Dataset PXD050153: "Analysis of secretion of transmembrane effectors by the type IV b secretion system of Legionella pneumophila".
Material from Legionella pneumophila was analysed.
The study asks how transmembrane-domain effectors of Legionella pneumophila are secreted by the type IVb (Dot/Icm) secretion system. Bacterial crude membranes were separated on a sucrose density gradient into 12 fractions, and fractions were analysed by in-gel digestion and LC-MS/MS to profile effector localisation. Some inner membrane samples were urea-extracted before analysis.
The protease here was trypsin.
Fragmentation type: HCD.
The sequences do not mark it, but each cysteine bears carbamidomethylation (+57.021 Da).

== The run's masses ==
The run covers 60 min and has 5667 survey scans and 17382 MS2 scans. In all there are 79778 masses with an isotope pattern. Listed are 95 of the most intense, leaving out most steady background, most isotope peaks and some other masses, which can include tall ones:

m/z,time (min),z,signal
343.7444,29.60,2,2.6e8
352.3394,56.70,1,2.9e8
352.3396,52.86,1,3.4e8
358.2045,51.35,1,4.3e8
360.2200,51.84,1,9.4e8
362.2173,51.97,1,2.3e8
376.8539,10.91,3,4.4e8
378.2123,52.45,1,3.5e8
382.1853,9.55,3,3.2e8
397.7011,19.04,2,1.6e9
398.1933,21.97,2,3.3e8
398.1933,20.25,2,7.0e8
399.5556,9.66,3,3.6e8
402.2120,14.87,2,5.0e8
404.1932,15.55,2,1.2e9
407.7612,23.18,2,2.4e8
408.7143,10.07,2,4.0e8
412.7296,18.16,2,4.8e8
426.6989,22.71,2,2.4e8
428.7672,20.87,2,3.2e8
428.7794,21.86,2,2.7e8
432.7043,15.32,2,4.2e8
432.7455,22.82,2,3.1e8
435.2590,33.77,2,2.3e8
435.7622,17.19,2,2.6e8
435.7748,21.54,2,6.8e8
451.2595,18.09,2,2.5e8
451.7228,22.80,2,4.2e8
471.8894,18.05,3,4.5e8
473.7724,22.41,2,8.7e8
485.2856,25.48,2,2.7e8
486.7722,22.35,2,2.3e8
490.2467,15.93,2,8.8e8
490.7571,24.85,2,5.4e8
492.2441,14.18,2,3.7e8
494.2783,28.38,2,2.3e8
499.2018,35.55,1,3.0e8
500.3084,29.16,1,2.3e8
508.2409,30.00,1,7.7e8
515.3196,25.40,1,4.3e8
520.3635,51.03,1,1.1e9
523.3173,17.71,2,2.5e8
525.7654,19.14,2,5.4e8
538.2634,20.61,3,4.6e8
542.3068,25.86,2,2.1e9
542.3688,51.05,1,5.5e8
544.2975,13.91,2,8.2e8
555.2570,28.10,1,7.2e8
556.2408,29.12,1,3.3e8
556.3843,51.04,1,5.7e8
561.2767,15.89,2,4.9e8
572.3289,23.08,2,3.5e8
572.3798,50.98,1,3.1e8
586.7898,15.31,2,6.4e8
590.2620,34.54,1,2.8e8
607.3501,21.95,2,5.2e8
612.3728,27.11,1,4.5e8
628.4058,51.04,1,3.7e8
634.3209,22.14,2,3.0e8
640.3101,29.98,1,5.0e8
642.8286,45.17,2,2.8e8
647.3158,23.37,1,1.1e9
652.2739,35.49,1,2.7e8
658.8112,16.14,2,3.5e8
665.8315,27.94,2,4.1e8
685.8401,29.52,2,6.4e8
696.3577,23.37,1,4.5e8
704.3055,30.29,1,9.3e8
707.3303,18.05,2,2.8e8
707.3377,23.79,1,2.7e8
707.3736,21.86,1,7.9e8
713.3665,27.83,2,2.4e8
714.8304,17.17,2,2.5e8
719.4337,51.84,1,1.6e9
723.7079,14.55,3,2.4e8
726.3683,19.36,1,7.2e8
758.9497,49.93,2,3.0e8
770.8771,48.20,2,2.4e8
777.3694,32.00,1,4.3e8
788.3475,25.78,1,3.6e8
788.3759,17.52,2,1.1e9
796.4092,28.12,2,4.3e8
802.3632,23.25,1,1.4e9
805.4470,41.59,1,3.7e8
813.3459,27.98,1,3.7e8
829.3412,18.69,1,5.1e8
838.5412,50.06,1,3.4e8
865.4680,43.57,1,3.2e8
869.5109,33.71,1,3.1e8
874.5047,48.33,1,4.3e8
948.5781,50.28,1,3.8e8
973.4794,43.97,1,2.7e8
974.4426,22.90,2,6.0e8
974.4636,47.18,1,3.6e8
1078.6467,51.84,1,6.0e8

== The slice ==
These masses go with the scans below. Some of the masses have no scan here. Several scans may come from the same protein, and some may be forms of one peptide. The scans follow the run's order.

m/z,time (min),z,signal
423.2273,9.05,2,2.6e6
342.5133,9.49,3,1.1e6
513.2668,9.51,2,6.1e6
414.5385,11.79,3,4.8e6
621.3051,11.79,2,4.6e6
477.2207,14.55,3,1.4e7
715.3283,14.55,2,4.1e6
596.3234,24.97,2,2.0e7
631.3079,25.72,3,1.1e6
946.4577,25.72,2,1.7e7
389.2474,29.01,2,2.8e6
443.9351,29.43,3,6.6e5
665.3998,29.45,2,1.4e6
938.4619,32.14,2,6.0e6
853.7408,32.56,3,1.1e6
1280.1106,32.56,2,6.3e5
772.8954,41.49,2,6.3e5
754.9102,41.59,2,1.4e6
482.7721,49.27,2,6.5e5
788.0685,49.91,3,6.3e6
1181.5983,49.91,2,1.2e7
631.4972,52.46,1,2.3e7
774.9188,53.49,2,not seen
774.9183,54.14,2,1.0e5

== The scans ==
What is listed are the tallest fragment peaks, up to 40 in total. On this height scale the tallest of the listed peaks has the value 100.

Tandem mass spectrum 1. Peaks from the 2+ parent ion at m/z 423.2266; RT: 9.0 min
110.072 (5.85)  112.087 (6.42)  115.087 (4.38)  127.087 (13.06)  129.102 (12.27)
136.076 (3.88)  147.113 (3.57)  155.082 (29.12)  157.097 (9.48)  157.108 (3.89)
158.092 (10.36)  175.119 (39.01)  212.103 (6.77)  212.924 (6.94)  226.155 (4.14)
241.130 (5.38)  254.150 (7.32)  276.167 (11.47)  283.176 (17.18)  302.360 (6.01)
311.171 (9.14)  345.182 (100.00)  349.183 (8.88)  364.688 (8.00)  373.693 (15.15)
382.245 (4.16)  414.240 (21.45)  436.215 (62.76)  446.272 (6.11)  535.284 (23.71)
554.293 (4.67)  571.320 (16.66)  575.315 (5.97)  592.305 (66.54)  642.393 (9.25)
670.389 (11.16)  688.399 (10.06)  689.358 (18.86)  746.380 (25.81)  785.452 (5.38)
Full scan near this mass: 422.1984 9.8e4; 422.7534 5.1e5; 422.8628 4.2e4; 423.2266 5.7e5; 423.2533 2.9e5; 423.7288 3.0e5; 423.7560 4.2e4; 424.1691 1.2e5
Annotation: 175.12 y1 +R; 349.18 y3 +SS; 436.22 y4 +S; 535.28 y5 +V; 592.31 y6 +G; 689.36 y7 +P; 345.18 y7++; 746.38 y8 +G; 373.69 y8++; 157.10 b2 +VG; 254.15 b3 +P; 311.17 b4 +G; 157.11 y1-H2O; 158.09 y1-NH3; 364.69 y8-H2O++; 129.10 a2; 226.16 a3; 283.18 a4; 127.09 int(GP-CO); 155.08 int(GP); 212.10 int(GPG); 112.09 R-NH3 immonium
Call: VGPGVSSSR, probability 0.99

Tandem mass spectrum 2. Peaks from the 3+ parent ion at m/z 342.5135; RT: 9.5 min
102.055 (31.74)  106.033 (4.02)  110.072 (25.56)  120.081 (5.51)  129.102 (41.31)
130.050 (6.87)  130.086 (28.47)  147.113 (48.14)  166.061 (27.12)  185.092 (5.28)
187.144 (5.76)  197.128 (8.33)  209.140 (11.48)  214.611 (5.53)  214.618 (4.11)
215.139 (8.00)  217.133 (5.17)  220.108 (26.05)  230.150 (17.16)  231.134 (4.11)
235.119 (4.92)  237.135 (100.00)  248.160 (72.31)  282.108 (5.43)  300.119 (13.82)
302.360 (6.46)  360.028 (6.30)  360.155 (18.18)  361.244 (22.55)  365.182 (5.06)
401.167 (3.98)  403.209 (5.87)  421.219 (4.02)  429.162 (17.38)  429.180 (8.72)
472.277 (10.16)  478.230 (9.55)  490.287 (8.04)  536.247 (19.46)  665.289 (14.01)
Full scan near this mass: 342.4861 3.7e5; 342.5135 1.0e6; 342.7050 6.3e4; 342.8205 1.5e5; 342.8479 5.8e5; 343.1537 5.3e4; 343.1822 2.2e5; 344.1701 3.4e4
Annotation: 147.11 y1 +K; 248.16 y2 +T; 361.24 y3 +I; 490.29 y4 +E; 237.14 b2 +VH; 421.22 b4 +PS; 536.25 b5 +D; 665.29 b6 +E; 129.10 y1-H2O; 130.09 y1-NH3; 230.15 y2-H2O; 231.13 y2-NH3; 472.28 y4-H2O; 403.21 b4-H2O; 209.14 a2; 185.09 int(PS); 187.14 int(IT-CO); 197.13 int(IT-H2O); 215.14 int(IT); 235.12 int(HP); 282.11 int(PSD-H2O); 300.12 int(PSD); 429.16 int(PSDE); 102.06 E immonium; 110.07 H immonium
Call: VHPSDEITK, probability 0.99

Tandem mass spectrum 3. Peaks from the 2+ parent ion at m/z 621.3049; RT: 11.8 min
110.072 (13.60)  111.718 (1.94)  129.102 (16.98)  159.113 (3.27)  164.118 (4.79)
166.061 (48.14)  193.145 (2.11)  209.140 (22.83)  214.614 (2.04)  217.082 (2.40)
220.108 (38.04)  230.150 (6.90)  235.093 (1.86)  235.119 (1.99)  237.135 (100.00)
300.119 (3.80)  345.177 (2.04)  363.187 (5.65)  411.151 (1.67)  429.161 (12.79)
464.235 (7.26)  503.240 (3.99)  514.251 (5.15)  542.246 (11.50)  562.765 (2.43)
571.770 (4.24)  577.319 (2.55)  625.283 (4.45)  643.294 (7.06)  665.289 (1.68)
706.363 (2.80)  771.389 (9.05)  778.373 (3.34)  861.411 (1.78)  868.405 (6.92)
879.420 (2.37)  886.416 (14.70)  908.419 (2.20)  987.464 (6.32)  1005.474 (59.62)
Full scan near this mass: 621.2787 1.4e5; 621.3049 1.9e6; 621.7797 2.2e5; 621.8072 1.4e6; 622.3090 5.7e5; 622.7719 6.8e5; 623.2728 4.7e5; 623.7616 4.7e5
Relative to scan 2, the neutral mass is about 216.08 Da heavier. Recurring here: that scan's b2 and b6. Shifted by that mass: that scan's y1 to 363.19 (y3 here), y2 to 464.24 (y4 here), y3 to 577.32 (y5 here), y4 to 706.36 (y6 here).
Annotation: 235.09 y2 +DT; 363.19 y3 +K; 464.24 y4 +T; 577.32 y5 +I; 706.36 y6 +E; 908.42 y8 +SD; 1005.47 y9 +P; 503.24 y9++; 571.77 y10++ +H; 237.14 b2 +VH; 665.29 b6; 778.37 b7 +I; 879.42 b8 +T; 217.08 y2-H2O; 345.18 y3-H2O; 987.46 y9-H2O; 562.77 y10-H2O++; 861.41 b8-H2O; 209.14 a2; 230.15 int(TK); 235.12 int(HP); 300.12 int(PSD); 429.16 int(PSDE); 542.25 int(PSDEI); 643.29 int(PSDEIT); 110.07 H immonium
Call: VHPSDEITKDT, probability 0.99

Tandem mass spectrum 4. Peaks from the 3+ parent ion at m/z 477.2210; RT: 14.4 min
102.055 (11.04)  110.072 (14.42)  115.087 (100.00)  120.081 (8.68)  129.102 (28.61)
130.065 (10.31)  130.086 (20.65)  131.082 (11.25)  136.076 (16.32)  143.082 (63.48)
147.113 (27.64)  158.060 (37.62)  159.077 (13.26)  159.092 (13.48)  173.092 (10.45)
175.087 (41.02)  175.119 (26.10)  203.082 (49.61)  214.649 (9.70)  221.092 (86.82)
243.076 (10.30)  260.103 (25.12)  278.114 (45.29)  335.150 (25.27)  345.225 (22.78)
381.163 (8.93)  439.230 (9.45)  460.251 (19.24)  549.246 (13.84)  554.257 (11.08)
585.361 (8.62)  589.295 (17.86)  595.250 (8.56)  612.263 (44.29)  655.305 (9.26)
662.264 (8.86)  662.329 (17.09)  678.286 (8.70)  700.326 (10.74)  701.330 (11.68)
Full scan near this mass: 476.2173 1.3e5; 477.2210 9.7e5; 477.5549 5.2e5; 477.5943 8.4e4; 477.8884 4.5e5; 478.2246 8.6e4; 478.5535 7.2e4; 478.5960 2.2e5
Annotation: 175.12 y1 +R; 335.15 y2 +C; 549.25 y4 +VD; 662.33 y5 +L; 595.25 b5; 678.29 b6-H2O; 102.06 E immonium; 110.07 H immonium
Call: HVDENTALVDCR selected as M+1, probability 0.70

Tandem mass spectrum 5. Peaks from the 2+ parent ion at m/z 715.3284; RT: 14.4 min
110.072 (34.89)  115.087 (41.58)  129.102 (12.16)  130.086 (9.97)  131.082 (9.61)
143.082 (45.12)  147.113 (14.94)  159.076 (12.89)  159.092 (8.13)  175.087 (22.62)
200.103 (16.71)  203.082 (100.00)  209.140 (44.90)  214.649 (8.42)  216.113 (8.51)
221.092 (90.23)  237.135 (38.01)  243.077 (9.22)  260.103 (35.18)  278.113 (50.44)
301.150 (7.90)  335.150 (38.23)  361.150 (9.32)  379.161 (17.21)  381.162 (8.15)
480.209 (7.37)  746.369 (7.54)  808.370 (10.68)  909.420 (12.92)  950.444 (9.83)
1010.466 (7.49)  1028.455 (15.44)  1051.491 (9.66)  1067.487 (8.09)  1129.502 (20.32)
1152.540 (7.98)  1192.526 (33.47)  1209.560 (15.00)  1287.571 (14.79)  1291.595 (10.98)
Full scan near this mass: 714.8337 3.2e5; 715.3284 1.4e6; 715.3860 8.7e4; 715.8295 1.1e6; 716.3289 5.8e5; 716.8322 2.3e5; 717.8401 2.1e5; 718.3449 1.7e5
Annotation: 335.15 y2 +CR; 1192.53 y10; 1291.60 y11 +V; 237.14 b2 +HV; 209.14 a2; 110.07 H immonium
Call: HVDENTALVDCR selected as M+1, probability 0.45

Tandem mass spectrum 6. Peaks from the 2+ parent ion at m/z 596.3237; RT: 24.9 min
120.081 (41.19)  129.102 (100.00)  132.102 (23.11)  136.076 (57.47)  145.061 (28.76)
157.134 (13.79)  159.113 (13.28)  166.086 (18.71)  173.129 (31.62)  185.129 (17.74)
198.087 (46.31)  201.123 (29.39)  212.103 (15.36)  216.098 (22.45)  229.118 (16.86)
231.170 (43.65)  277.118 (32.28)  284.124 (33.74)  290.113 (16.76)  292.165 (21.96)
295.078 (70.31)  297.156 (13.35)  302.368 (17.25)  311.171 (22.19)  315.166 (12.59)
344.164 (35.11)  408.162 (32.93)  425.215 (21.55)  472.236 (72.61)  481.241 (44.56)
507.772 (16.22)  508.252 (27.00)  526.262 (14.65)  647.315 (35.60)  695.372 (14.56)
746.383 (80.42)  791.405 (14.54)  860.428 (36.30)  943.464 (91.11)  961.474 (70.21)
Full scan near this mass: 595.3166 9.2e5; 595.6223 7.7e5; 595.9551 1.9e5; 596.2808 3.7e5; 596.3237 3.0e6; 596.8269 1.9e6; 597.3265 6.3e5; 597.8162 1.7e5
Annotation: 132.10 y1 +L; 231.17 y2 +V; 145.06 b2 +GS; 647.32 b6; 746.38 b7 +V; 860.43 b8 +N; 961.47 b9 +T; 481.24 b9++; 290.11 b3-H2O; 943.46 b9-H2O; 472.24 b9-H2O++; 173.13 int(TV-CO); 198.09 int(NT-H2O); 201.12 int(TV); 212.10 int(PN); 216.10 int(NT); 292.17 int(YK); 297.16 int(VNT-H2O); 311.17 int(PNV); 315.17 int(VNT); 425.22 int(PNVN); 526.26 int(PNVNT); 136.08 Y immonium
Call: GSYKPNVNTVL, probability 0.99

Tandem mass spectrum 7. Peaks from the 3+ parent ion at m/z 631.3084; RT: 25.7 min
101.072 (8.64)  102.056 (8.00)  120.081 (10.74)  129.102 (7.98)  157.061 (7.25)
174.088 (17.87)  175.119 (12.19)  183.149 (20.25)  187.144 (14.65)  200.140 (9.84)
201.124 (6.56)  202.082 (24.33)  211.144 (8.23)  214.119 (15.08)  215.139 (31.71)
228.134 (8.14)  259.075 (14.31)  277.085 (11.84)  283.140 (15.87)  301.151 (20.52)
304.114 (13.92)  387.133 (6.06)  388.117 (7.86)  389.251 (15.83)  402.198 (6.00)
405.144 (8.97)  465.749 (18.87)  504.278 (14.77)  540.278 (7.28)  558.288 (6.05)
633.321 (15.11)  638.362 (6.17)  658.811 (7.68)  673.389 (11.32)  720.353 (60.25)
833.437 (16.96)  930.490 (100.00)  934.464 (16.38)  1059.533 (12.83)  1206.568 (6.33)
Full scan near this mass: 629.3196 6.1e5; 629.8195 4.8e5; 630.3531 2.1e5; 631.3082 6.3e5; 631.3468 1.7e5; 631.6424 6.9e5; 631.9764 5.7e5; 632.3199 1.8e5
Annotation: 175.12 y1 +R; 389.25 y3 +TL; 504.28 y4 +D; 633.32 y5 +E; 720.35 y6 +S; 833.44 y7 +L; 930.49 y8 +P; 465.75 y8++; 1059.53 y9 +E; 1206.57 y10 +M(ox); 202.08 b2 +NS; 301.15 b3 +V; 402.20 b4 +T; 558.29 b6 +GV; 658.81 y11-H2O++; 283.14 b3-H2O; 540.28 b6-H2O; 174.09 a2; 183.15 int(PL-CO); 187.14 int(TL-CO); 200.14 int(VQ-CO); 201.12 int(VT); 211.14 int(PL); 215.14 int(TL); 228.13 int(VQ); 259.08 int(M(ox)E-H2O); 277.09 int(M(ox)E); 387.13 int(QM(ox)E-H2O); 405.14 int(QM(ox)E); 101.07 Q immonium; 102.06 E immonium
Call: NSVTGVQM(ox)EPLSEDTLR, probability 0.99

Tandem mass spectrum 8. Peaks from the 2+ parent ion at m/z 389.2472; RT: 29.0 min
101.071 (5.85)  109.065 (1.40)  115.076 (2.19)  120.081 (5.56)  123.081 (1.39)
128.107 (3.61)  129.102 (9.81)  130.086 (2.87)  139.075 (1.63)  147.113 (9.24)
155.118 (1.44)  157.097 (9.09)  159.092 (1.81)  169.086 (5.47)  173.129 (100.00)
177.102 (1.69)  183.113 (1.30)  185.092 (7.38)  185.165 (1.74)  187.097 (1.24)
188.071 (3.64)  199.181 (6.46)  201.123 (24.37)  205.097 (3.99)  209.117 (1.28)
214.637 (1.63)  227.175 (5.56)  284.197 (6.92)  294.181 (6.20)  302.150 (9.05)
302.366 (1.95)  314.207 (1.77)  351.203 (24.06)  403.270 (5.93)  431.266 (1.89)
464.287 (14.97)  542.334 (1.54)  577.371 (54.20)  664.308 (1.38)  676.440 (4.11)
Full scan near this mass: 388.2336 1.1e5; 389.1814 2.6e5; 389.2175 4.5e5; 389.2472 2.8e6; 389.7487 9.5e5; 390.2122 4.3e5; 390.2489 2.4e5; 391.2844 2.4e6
Annotation: 147.11 y1 +K; 294.18 y2 +F; 351.20 y3 +G; 464.29 y4 +I; 577.37 y5 +L; 676.44 y6 +V; 201.12 b2 +TV; 314.21 b3 +L; 129.10 y1-H2O; 130.09 y1-NH3; 183.11 b2-H2O; 173.13 a2; 177.10 int(GF-CO); 199.18 int(LI-CO); 205.10 int(GF); 227.18 int(LI); 284.20 int(LIG); 431.27 int(LIGF); 120.08 F immonium
Call: TVLIGFK, probability 0.99

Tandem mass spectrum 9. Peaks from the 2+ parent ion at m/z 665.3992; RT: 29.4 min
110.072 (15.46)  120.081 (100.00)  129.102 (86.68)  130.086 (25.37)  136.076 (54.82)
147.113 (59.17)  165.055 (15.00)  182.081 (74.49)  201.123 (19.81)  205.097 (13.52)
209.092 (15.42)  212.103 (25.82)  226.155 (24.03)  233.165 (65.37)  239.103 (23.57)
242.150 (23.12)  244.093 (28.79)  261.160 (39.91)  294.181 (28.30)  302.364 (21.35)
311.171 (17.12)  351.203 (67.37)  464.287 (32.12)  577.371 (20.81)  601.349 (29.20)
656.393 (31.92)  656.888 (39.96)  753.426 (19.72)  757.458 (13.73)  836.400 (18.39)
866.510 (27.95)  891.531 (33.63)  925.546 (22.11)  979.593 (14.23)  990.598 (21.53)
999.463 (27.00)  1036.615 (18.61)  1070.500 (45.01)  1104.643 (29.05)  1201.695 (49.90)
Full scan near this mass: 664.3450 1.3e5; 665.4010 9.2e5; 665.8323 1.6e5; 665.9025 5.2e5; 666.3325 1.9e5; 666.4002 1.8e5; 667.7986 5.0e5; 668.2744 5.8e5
Relative to scan 8, this peptide measures about 552.30 Da heavier. Recurring here: scan 8's y1, y2, y3, y4 and y5. Moved by the same mass: scan 8's b2 to 753.43 (b7 here), b3 to 866.51 (b8 here).
Annotation: 147.11 y1 +K; 294.18 y2 +F; 351.20 y3 +G; 464.29 y4 +I; 577.37 y5 +L; 891.53 y8 +NTV; 990.60 y9 +V; 1104.64 y10 +N; 1201.70 y11 +P; 601.35 y11++; 226.16 b2 +KP; 753.43 b7; 866.51 b8 +L; 979.59 b9 +I; 1036.62 b10 +G; 129.10 y1-H2O; 130.09 y1-NH3; 656.39 precursor-H2O++; 656.89 precursor-NH3++; 201.12 int(TV); 205.10 int(GF); 212.10 int(PN); 311.17 int(PNV); 120.08 F immonium
Call: KPNVNTVLIGFK, probability 0.99

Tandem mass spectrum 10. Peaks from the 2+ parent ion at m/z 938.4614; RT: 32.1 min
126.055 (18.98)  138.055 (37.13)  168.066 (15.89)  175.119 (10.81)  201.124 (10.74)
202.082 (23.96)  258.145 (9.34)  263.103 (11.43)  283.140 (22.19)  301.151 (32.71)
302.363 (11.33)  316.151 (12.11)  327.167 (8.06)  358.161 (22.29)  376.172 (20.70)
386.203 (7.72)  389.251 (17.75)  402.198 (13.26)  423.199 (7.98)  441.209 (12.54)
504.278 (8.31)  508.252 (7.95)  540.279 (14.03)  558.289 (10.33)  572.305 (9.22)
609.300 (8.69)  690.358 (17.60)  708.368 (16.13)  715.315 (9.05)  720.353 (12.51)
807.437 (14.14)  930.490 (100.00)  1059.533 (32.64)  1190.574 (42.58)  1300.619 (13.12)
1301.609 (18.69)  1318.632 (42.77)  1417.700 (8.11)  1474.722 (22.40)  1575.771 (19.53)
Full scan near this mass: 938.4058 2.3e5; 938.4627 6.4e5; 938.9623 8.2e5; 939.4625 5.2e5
Relative to scan 7, this peptide measures about 16.00 Da lighter. Recurring here: that scan's b4, b6, y1, y3, y4, y6, y8 and y9. Moved by the same mass: that scan's y10 to 1190.57.
Annotation: 175.12 y1 +R; 389.25 y3 +TL; 504.28 y4 +D; 720.35 y6 +SE; 930.49 y8 +PL; 1059.53 y9 +E; 1190.57 y10 +M; 1318.63 y11 +Q; 1417.70 y12 +V; 1474.72 y13 +G; 1575.77 y14 +T; 202.08 b2 +NS; 301.15 b3 +V; 402.20 b4 +T; 558.29 b6 +GV; 1300.62 y11-H2O; 1301.61 y11-NH3; 283.14 b3-H2O; 441.21 b5-H2O; 540.28 b6-H2O; 201.12 int(VT); 258.15 int(VTG); 386.20 int(TGVQ)
Call: NSVTGVQMEPLSEDTLR, probability 0.99

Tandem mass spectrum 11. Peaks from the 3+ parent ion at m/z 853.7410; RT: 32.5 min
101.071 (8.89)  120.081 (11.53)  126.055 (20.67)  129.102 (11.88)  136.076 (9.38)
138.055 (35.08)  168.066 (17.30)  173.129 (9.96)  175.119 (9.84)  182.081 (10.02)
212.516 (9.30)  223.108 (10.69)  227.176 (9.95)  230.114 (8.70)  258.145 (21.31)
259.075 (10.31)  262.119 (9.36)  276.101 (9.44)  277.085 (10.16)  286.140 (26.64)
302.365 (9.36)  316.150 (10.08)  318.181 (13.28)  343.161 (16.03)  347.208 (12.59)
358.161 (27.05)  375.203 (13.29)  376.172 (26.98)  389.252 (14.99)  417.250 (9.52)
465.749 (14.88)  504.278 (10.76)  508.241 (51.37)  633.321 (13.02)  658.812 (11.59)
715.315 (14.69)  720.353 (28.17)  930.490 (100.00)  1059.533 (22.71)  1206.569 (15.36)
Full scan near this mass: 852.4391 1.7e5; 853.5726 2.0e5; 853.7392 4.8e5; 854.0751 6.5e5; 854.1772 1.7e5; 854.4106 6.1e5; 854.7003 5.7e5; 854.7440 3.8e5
Compared with scan 7, the neutral mass is about 667.30 Da heavier. The peaks in common include scan 7's y3, y4, y5, y6, y8, y8++, y9 and y10.
Annotation: 175.12 y1 +R; 389.25 y3 +TL; 504.28 y4 +D; 633.32 y5 +E; 720.35 y6 +S; 930.49 y8 +PL; 465.75 y8++; 1059.53 y9 +E; 1206.57 y10 +M(ox); 658.81 y11-H2O++; 101.07 a1; 258.15 int(VTG); 120.08 F immonium; 136.08 Y immonium
Call: QFTQYNSVTGVQM(ox)EPLSEDTLR, probability 0.90

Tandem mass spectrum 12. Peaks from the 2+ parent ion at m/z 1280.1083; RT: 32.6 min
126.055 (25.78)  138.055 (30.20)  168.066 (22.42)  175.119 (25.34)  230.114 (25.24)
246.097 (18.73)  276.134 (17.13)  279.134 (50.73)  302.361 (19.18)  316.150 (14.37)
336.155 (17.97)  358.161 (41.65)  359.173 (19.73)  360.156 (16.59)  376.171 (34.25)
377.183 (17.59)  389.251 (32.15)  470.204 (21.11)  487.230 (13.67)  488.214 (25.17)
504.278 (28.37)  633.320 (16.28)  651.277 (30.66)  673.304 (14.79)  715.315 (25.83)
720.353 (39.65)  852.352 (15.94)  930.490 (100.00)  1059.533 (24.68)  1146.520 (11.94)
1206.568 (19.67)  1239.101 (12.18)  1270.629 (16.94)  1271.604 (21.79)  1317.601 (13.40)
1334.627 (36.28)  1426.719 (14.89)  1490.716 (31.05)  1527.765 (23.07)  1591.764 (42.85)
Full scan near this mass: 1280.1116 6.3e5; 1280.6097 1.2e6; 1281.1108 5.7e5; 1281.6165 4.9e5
The same neutral mass as scan 11, in a different charge state and at about the same time. Recurring here: that scan's y1, y3, y4, y5, y6, y8, y9 and y10.
Annotation: 175.12 y1 +R; 389.25 y3 +TL; 504.28 y4 +D; 633.32 y5 +E; 720.35 y6 +S; 930.49 y8 +PL; 1059.53 y9 +E; 1206.57 y10 +M(ox); 1334.63 y11 +Q; 1490.72 y13 +GV; 1591.76 y14 +T; 276.13 b2 +QF; 377.18 b3 +T; 1270.63 y11-CH4SO; 1317.60 y11-NH3; 1426.72 y13-CH4SO; 1527.77 y14-CH4SO; 359.17 b3-H2O; 360.16 b3-NH3; 487.23 b4-H2O; 488.21 b4-NH3; 651.28 b5-NH3; 852.35 b7-NH3; 1271.60 precursor-NH3++; 230.11 int(TQ)
Call: QFTQYNSVTGVQM(ox)EPLSEDTLR, probability 0.99

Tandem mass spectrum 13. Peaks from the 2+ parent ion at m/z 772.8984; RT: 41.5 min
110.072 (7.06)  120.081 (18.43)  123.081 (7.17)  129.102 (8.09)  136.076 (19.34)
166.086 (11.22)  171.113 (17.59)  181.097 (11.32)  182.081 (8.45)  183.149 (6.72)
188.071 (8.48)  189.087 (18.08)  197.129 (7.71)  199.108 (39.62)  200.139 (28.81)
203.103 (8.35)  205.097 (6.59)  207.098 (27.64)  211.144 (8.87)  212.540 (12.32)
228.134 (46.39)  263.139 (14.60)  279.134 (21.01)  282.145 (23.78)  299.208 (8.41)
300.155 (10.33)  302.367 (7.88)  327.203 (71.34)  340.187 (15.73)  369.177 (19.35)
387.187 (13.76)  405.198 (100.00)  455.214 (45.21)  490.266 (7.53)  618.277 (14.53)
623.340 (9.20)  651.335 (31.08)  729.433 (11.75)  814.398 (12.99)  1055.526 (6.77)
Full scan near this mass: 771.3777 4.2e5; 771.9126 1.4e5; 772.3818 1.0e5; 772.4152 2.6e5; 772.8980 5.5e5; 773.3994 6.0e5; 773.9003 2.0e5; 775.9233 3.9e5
Annotation: 207.10 y2 +TS; 405.20 y4 +PT; 1055.53 y10; 228.13 b2 +NL; 327.20 b3 +V; 490.27 b4 +Y; 189.09 y2-H2O; 387.19 y4-H2O; 200.14 a2; 299.21 a3; 171.11 int(PT-CO); 181.10 int(PT-H2O); 183.15 int(PL-CO); 197.13 int(PV); 199.11 int(PT); 203.10 int(TT); 211.14 int(PL); 263.14 int(VY); 282.15 int(PTT-H2O); 300.16 int(PTT); 340.19 int(PLE); 455.21 int(PLED); 651.34 int(PLEDPV); 136.08 Y immonium
Call: NLVYPLEDPVPTTS, probability 0.85

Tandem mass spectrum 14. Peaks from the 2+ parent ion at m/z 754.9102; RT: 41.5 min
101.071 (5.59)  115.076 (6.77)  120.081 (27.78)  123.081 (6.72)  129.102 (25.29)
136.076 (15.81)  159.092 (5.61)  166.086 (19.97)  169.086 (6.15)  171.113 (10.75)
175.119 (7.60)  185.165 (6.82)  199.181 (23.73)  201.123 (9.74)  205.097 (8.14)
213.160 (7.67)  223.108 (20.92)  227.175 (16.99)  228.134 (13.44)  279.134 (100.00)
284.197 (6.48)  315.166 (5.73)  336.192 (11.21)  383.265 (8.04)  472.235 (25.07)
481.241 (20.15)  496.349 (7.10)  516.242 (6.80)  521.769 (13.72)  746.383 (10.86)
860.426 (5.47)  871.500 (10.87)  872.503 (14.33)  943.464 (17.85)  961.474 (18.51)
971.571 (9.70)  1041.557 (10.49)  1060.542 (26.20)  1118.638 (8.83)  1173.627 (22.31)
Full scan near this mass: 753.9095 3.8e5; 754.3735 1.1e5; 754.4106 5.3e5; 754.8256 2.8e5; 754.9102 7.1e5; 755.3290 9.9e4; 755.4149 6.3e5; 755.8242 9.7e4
Against scan 6, this peptide measures about 317.17 Da heavier. Shared peaks include scan 6's b7, b8, b9 and b9++.
Annotation: 166.09 y1 +F; 223.11 y2 +G; 336.19 y3 +I; 746.38 b7; 860.43 b8 +N; 961.47 b9 +T; 481.24 b9++; 1060.54 b10 +V; 1173.63 b11 +L; 205.10 y2-H2O; 516.24 b5-NH3; 943.46 b9-H2O; 472.24 b9-H2O++; 521.77 b10-H2O++; 171.11 int(IG); 185.17 int(VL-CO); 199.18 int(LI-CO); 201.12 int(TV); 213.16 int(VL); 227.18 int(LI); 284.20 int(LIG); 315.17 int(VNT); 383.27 int(VLIG); 120.08 F immonium; 136.08 Y immonium
Call: GSYKPNVNTVLIGF, probability 0.99

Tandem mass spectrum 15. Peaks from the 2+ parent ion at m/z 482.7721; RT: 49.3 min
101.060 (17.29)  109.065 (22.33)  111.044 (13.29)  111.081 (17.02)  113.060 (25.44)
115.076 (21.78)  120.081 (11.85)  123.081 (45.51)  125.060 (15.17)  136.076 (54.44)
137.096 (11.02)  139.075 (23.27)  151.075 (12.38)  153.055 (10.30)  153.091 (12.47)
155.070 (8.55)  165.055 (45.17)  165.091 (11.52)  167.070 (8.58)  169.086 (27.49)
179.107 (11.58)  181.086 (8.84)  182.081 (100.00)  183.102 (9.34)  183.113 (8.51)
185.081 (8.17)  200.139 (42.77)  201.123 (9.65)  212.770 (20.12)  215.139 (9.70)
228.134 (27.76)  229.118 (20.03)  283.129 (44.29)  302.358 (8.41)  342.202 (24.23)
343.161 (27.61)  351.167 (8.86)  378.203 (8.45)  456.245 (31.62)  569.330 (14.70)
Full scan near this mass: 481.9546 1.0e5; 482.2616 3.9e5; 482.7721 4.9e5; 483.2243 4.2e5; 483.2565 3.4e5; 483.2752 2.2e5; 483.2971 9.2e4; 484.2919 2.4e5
Annotation: 182.08 y1 +Y; 283.13 y2 +T; 228.13 b2 +NI; 343.16 b3 +D; 456.25 b4 +L; 569.33 b5 +L; 378.20 y3-H2O; 200.14 a2; 201.12 int(ID-CO); 215.14 int(LT); 229.12 int(ID); 342.20 int(IDL); 136.08 Y immonium
Call: NIDLLLTY, probability 0.99

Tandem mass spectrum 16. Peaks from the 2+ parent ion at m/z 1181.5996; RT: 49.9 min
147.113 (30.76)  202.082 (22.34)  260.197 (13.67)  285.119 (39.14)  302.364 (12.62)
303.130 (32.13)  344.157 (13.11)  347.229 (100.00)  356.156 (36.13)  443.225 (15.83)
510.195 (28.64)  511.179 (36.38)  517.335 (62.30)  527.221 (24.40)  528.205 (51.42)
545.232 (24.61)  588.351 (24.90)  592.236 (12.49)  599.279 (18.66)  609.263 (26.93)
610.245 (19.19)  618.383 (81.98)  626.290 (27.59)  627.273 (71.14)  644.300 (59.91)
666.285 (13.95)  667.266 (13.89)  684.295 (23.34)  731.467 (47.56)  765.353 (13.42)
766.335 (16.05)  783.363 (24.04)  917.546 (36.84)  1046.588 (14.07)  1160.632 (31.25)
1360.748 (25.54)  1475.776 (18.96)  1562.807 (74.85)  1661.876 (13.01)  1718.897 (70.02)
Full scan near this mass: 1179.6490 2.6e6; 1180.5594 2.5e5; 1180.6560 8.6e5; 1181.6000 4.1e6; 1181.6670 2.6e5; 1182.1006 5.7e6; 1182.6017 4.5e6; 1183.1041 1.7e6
Annotation: 147.11 y1 +K; 260.20 y2 +I; 347.23 y3 +S; 517.34 y5 +GI; 618.38 y6 +T; 731.47 y7 +L; 917.55 y8 +W; 1046.59 y9 +E; 1160.63 y10 +N; 1360.75 y12 +SL; 1475.78 y13 +D; 1562.81 y14 +S; 1661.88 y15 +V; 1718.90 y16 +G; 202.08 b2 +SN; 303.13 b3 +T; 545.23 b6 +AGN; 644.30 b7 +V; 285.12 b3-H2O; 356.16 b4-H2O; 527.22 b6-H2O; 528.21 b6-NH3; 626.29 b7-H2O; 627.27 b7-NH3; 684.30 b8-NH3; 783.36 b9-NH3; 344.16 int(NTAG)
Call: SNTAGNVGVSDSLNEWLTGISIK, probability 0.99

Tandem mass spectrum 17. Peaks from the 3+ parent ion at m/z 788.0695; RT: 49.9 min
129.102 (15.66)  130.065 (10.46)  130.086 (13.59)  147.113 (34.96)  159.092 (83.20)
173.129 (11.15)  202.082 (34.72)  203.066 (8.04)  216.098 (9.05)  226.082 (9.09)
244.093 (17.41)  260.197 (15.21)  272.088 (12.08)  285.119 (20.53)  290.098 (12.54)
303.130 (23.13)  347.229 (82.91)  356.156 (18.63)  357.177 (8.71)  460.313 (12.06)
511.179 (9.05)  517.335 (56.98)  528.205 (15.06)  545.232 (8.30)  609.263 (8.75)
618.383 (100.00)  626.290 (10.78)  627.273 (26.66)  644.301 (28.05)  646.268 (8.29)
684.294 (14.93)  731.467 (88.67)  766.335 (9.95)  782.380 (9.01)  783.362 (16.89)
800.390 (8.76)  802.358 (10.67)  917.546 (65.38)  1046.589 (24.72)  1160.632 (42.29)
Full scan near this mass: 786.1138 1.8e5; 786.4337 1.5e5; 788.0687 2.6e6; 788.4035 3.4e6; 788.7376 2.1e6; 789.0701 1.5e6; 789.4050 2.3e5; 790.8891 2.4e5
The same neutral mass as scan 16, at another charge and at about the same time. Shared peaks include scan 16's y2, y3, y5, y6, y7, y8, y9 and y10.
Annotation: 147.11 y1 +K; 260.20 y2 +I; 347.23 y3 +S; 460.31 y4 +I; 517.34 y5 +G; 618.38 y6 +T; 731.47 y7 +L; 917.55 y8 +W; 1046.59 y9 +E; 1160.63 y10 +N; 202.08 b2 +SN; 303.13 b3 +T; 545.23 b6 +AGN; 644.30 b7 +V; 800.39 b9 +GV; 129.10 y1-H2O; 130.09 y1-NH3; 285.12 b3-H2O; 356.16 b4-H2O; 528.21 b6-NH3; 626.29 b7-H2O; 627.27 b7-NH3; 684.29 b8-NH3; 783.36 b9-NH3; 203.07 int(SD); 216.10 int(NT); 226.08 int(NE-H2O); 244.09 int(NE); 272.09 int(SDS-H2O); 290.10 int(SDS); 357.18 int(LNE); 159.09 W immonium
Call: SNTAGNVGVSDSLNEWLTGISIK, probability 0.99

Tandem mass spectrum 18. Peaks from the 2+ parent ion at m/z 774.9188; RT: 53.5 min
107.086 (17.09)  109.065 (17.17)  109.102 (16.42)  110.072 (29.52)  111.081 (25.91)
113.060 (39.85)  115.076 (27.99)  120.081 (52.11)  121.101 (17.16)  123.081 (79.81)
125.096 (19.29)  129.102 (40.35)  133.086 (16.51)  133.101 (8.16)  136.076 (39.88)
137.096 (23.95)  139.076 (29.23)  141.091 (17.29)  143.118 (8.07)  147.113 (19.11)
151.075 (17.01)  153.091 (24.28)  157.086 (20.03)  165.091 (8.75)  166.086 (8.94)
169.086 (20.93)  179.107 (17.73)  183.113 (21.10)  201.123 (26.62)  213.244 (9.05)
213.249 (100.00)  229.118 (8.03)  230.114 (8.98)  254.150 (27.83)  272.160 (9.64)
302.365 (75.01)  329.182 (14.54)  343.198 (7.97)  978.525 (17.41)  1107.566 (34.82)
Annotation: 147.11 y1 +K; 978.53 y9; 1107.57 y10 +E; 201.12 b2 +IS; 272.16 b3 +A; 343.20 b4 +A; 129.10 y1-H2O; 183.11 b2-H2O; 254.15 b3-H2O; 230.11 int(SAA); 329.18 int(SAAV); 120.08 F immonium
Call: ISAAVEANIDLFTGK, probability 0.90

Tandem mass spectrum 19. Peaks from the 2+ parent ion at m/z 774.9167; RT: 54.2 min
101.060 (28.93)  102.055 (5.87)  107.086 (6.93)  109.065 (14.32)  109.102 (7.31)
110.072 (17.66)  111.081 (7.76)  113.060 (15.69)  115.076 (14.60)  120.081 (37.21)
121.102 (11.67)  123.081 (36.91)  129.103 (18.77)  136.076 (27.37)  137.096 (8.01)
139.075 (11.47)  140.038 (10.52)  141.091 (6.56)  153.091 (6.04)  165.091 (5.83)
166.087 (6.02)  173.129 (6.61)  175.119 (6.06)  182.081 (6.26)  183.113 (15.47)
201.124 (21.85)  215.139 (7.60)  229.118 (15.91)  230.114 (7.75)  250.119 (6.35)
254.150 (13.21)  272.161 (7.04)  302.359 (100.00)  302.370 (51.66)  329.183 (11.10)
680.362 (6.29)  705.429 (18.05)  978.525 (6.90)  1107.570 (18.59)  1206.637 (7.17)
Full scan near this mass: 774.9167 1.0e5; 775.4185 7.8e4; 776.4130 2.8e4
The same precursor as scan 18. Recurring here: scan 18's b2, b3, y9 and y10.
Annotation: 680.36 y6; 978.53 y9 +ANI; 1107.57 y10 +E; 1206.64 y11 +V; 201.12 b2 +IS; 272.16 b3 +A; 129.10 y1-H2O; 183.11 b2-H2O; 254.15 b3-H2O; 173.13 a2; 230.11 int(SAA); 329.18 int(SAAV); 102.06 E immonium; 120.08 F immonium
Call: ISAAVEANIDLFTGK, probability 0.90

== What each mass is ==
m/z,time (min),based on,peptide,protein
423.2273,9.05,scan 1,VGPGVSSSR,Porin family protein (A0AAN5T1Q9)
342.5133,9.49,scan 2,VHPSDEITK,Porin family protein (A0AAN5T1Q9)
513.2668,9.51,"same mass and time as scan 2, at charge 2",VHPSDEITK,Porin family protein (A0AAN5T1Q9)
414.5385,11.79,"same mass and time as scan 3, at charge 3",VHPSDEITKDT,Porin family protein (A0AAN5T1Q9)
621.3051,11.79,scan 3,VHPSDEITKDT,Porin family protein (A0AAN5T1Q9)
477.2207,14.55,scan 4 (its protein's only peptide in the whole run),HVDENTALVDCR selected as M+1 (uncertain),"Enhanced entry protein EnhB (A0A128W3H3), if the peptide is right (rests on one peptide)"
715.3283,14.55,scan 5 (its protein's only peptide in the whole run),HVDENTALVDCR selected as M+1 (only a guess),"Enhanced entry protein EnhB (A0A128W3H3), if the peptide is right (rests on one peptide)"
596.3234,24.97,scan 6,GSYKPNVNTVL,Porin family protein (A0AAN5T1Q9)
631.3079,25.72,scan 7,NSVTGVQM(ox)EPLSEDTLR,Porin family protein (A0AAN5T1Q9)
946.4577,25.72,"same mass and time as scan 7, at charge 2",NSVTGVQM(ox)EPLSEDTLR,Porin family protein (A0AAN5T1Q9)
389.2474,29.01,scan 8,TVLIGFK,Porin family protein (A0AAN5T1Q9)
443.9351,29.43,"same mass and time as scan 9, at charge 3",KPNVNTVLIGFK,Porin family protein (A0AAN5T1Q9)
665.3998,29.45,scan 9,KPNVNTVLIGFK,Porin family protein (A0AAN5T1Q9)
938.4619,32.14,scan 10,NSVTGVQMEPLSEDTLR,Porin family protein (A0AAN5T1Q9)
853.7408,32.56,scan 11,QFTQYNSVTGVQM(ox)EPLSEDTLR,Porin family protein (A0AAN5T1Q9)
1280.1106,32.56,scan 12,QFTQYNSVTGVQM(ox)EPLSEDTLR,Porin family protein (A0AAN5T1Q9)
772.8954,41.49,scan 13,NLVYPLEDPVPTTS,Porin family protein (A0AAN5T1Q9)
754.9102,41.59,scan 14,GSYKPNVNTVLIGF,Porin family protein (A0AAN5T1Q9)
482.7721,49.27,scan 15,NIDLLLTY,Porin family protein (A0AAN5T1Q9)
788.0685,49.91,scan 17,SNTAGNVGVSDSLNEWLTGISIK,Porin family protein (A0AAN5T1Q9)
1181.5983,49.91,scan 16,SNTAGNVGVSDSLNEWLTGISIK,Porin family protein (A0AAN5T1Q9)
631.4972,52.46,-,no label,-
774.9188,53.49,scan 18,ISAAVEANIDLFTGK,Porin family protein (A0AAN5T1Q9)
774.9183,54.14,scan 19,ISAAVEANIDLFTGK,Porin family protein (A0AAN5T1Q9)

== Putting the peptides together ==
- Scans 1, 2, 3, 6, 7, 8, 9, 10, 11, 12, 13, 14, 15, 16, 17, 18 and 19: 13 peptides of Porin family protein (JBJ86_13455, A0AAN5T1Q9). These scans cover residues 38-51, 76-90, 132-140, 146-168 and 178-233 of its 233 residues.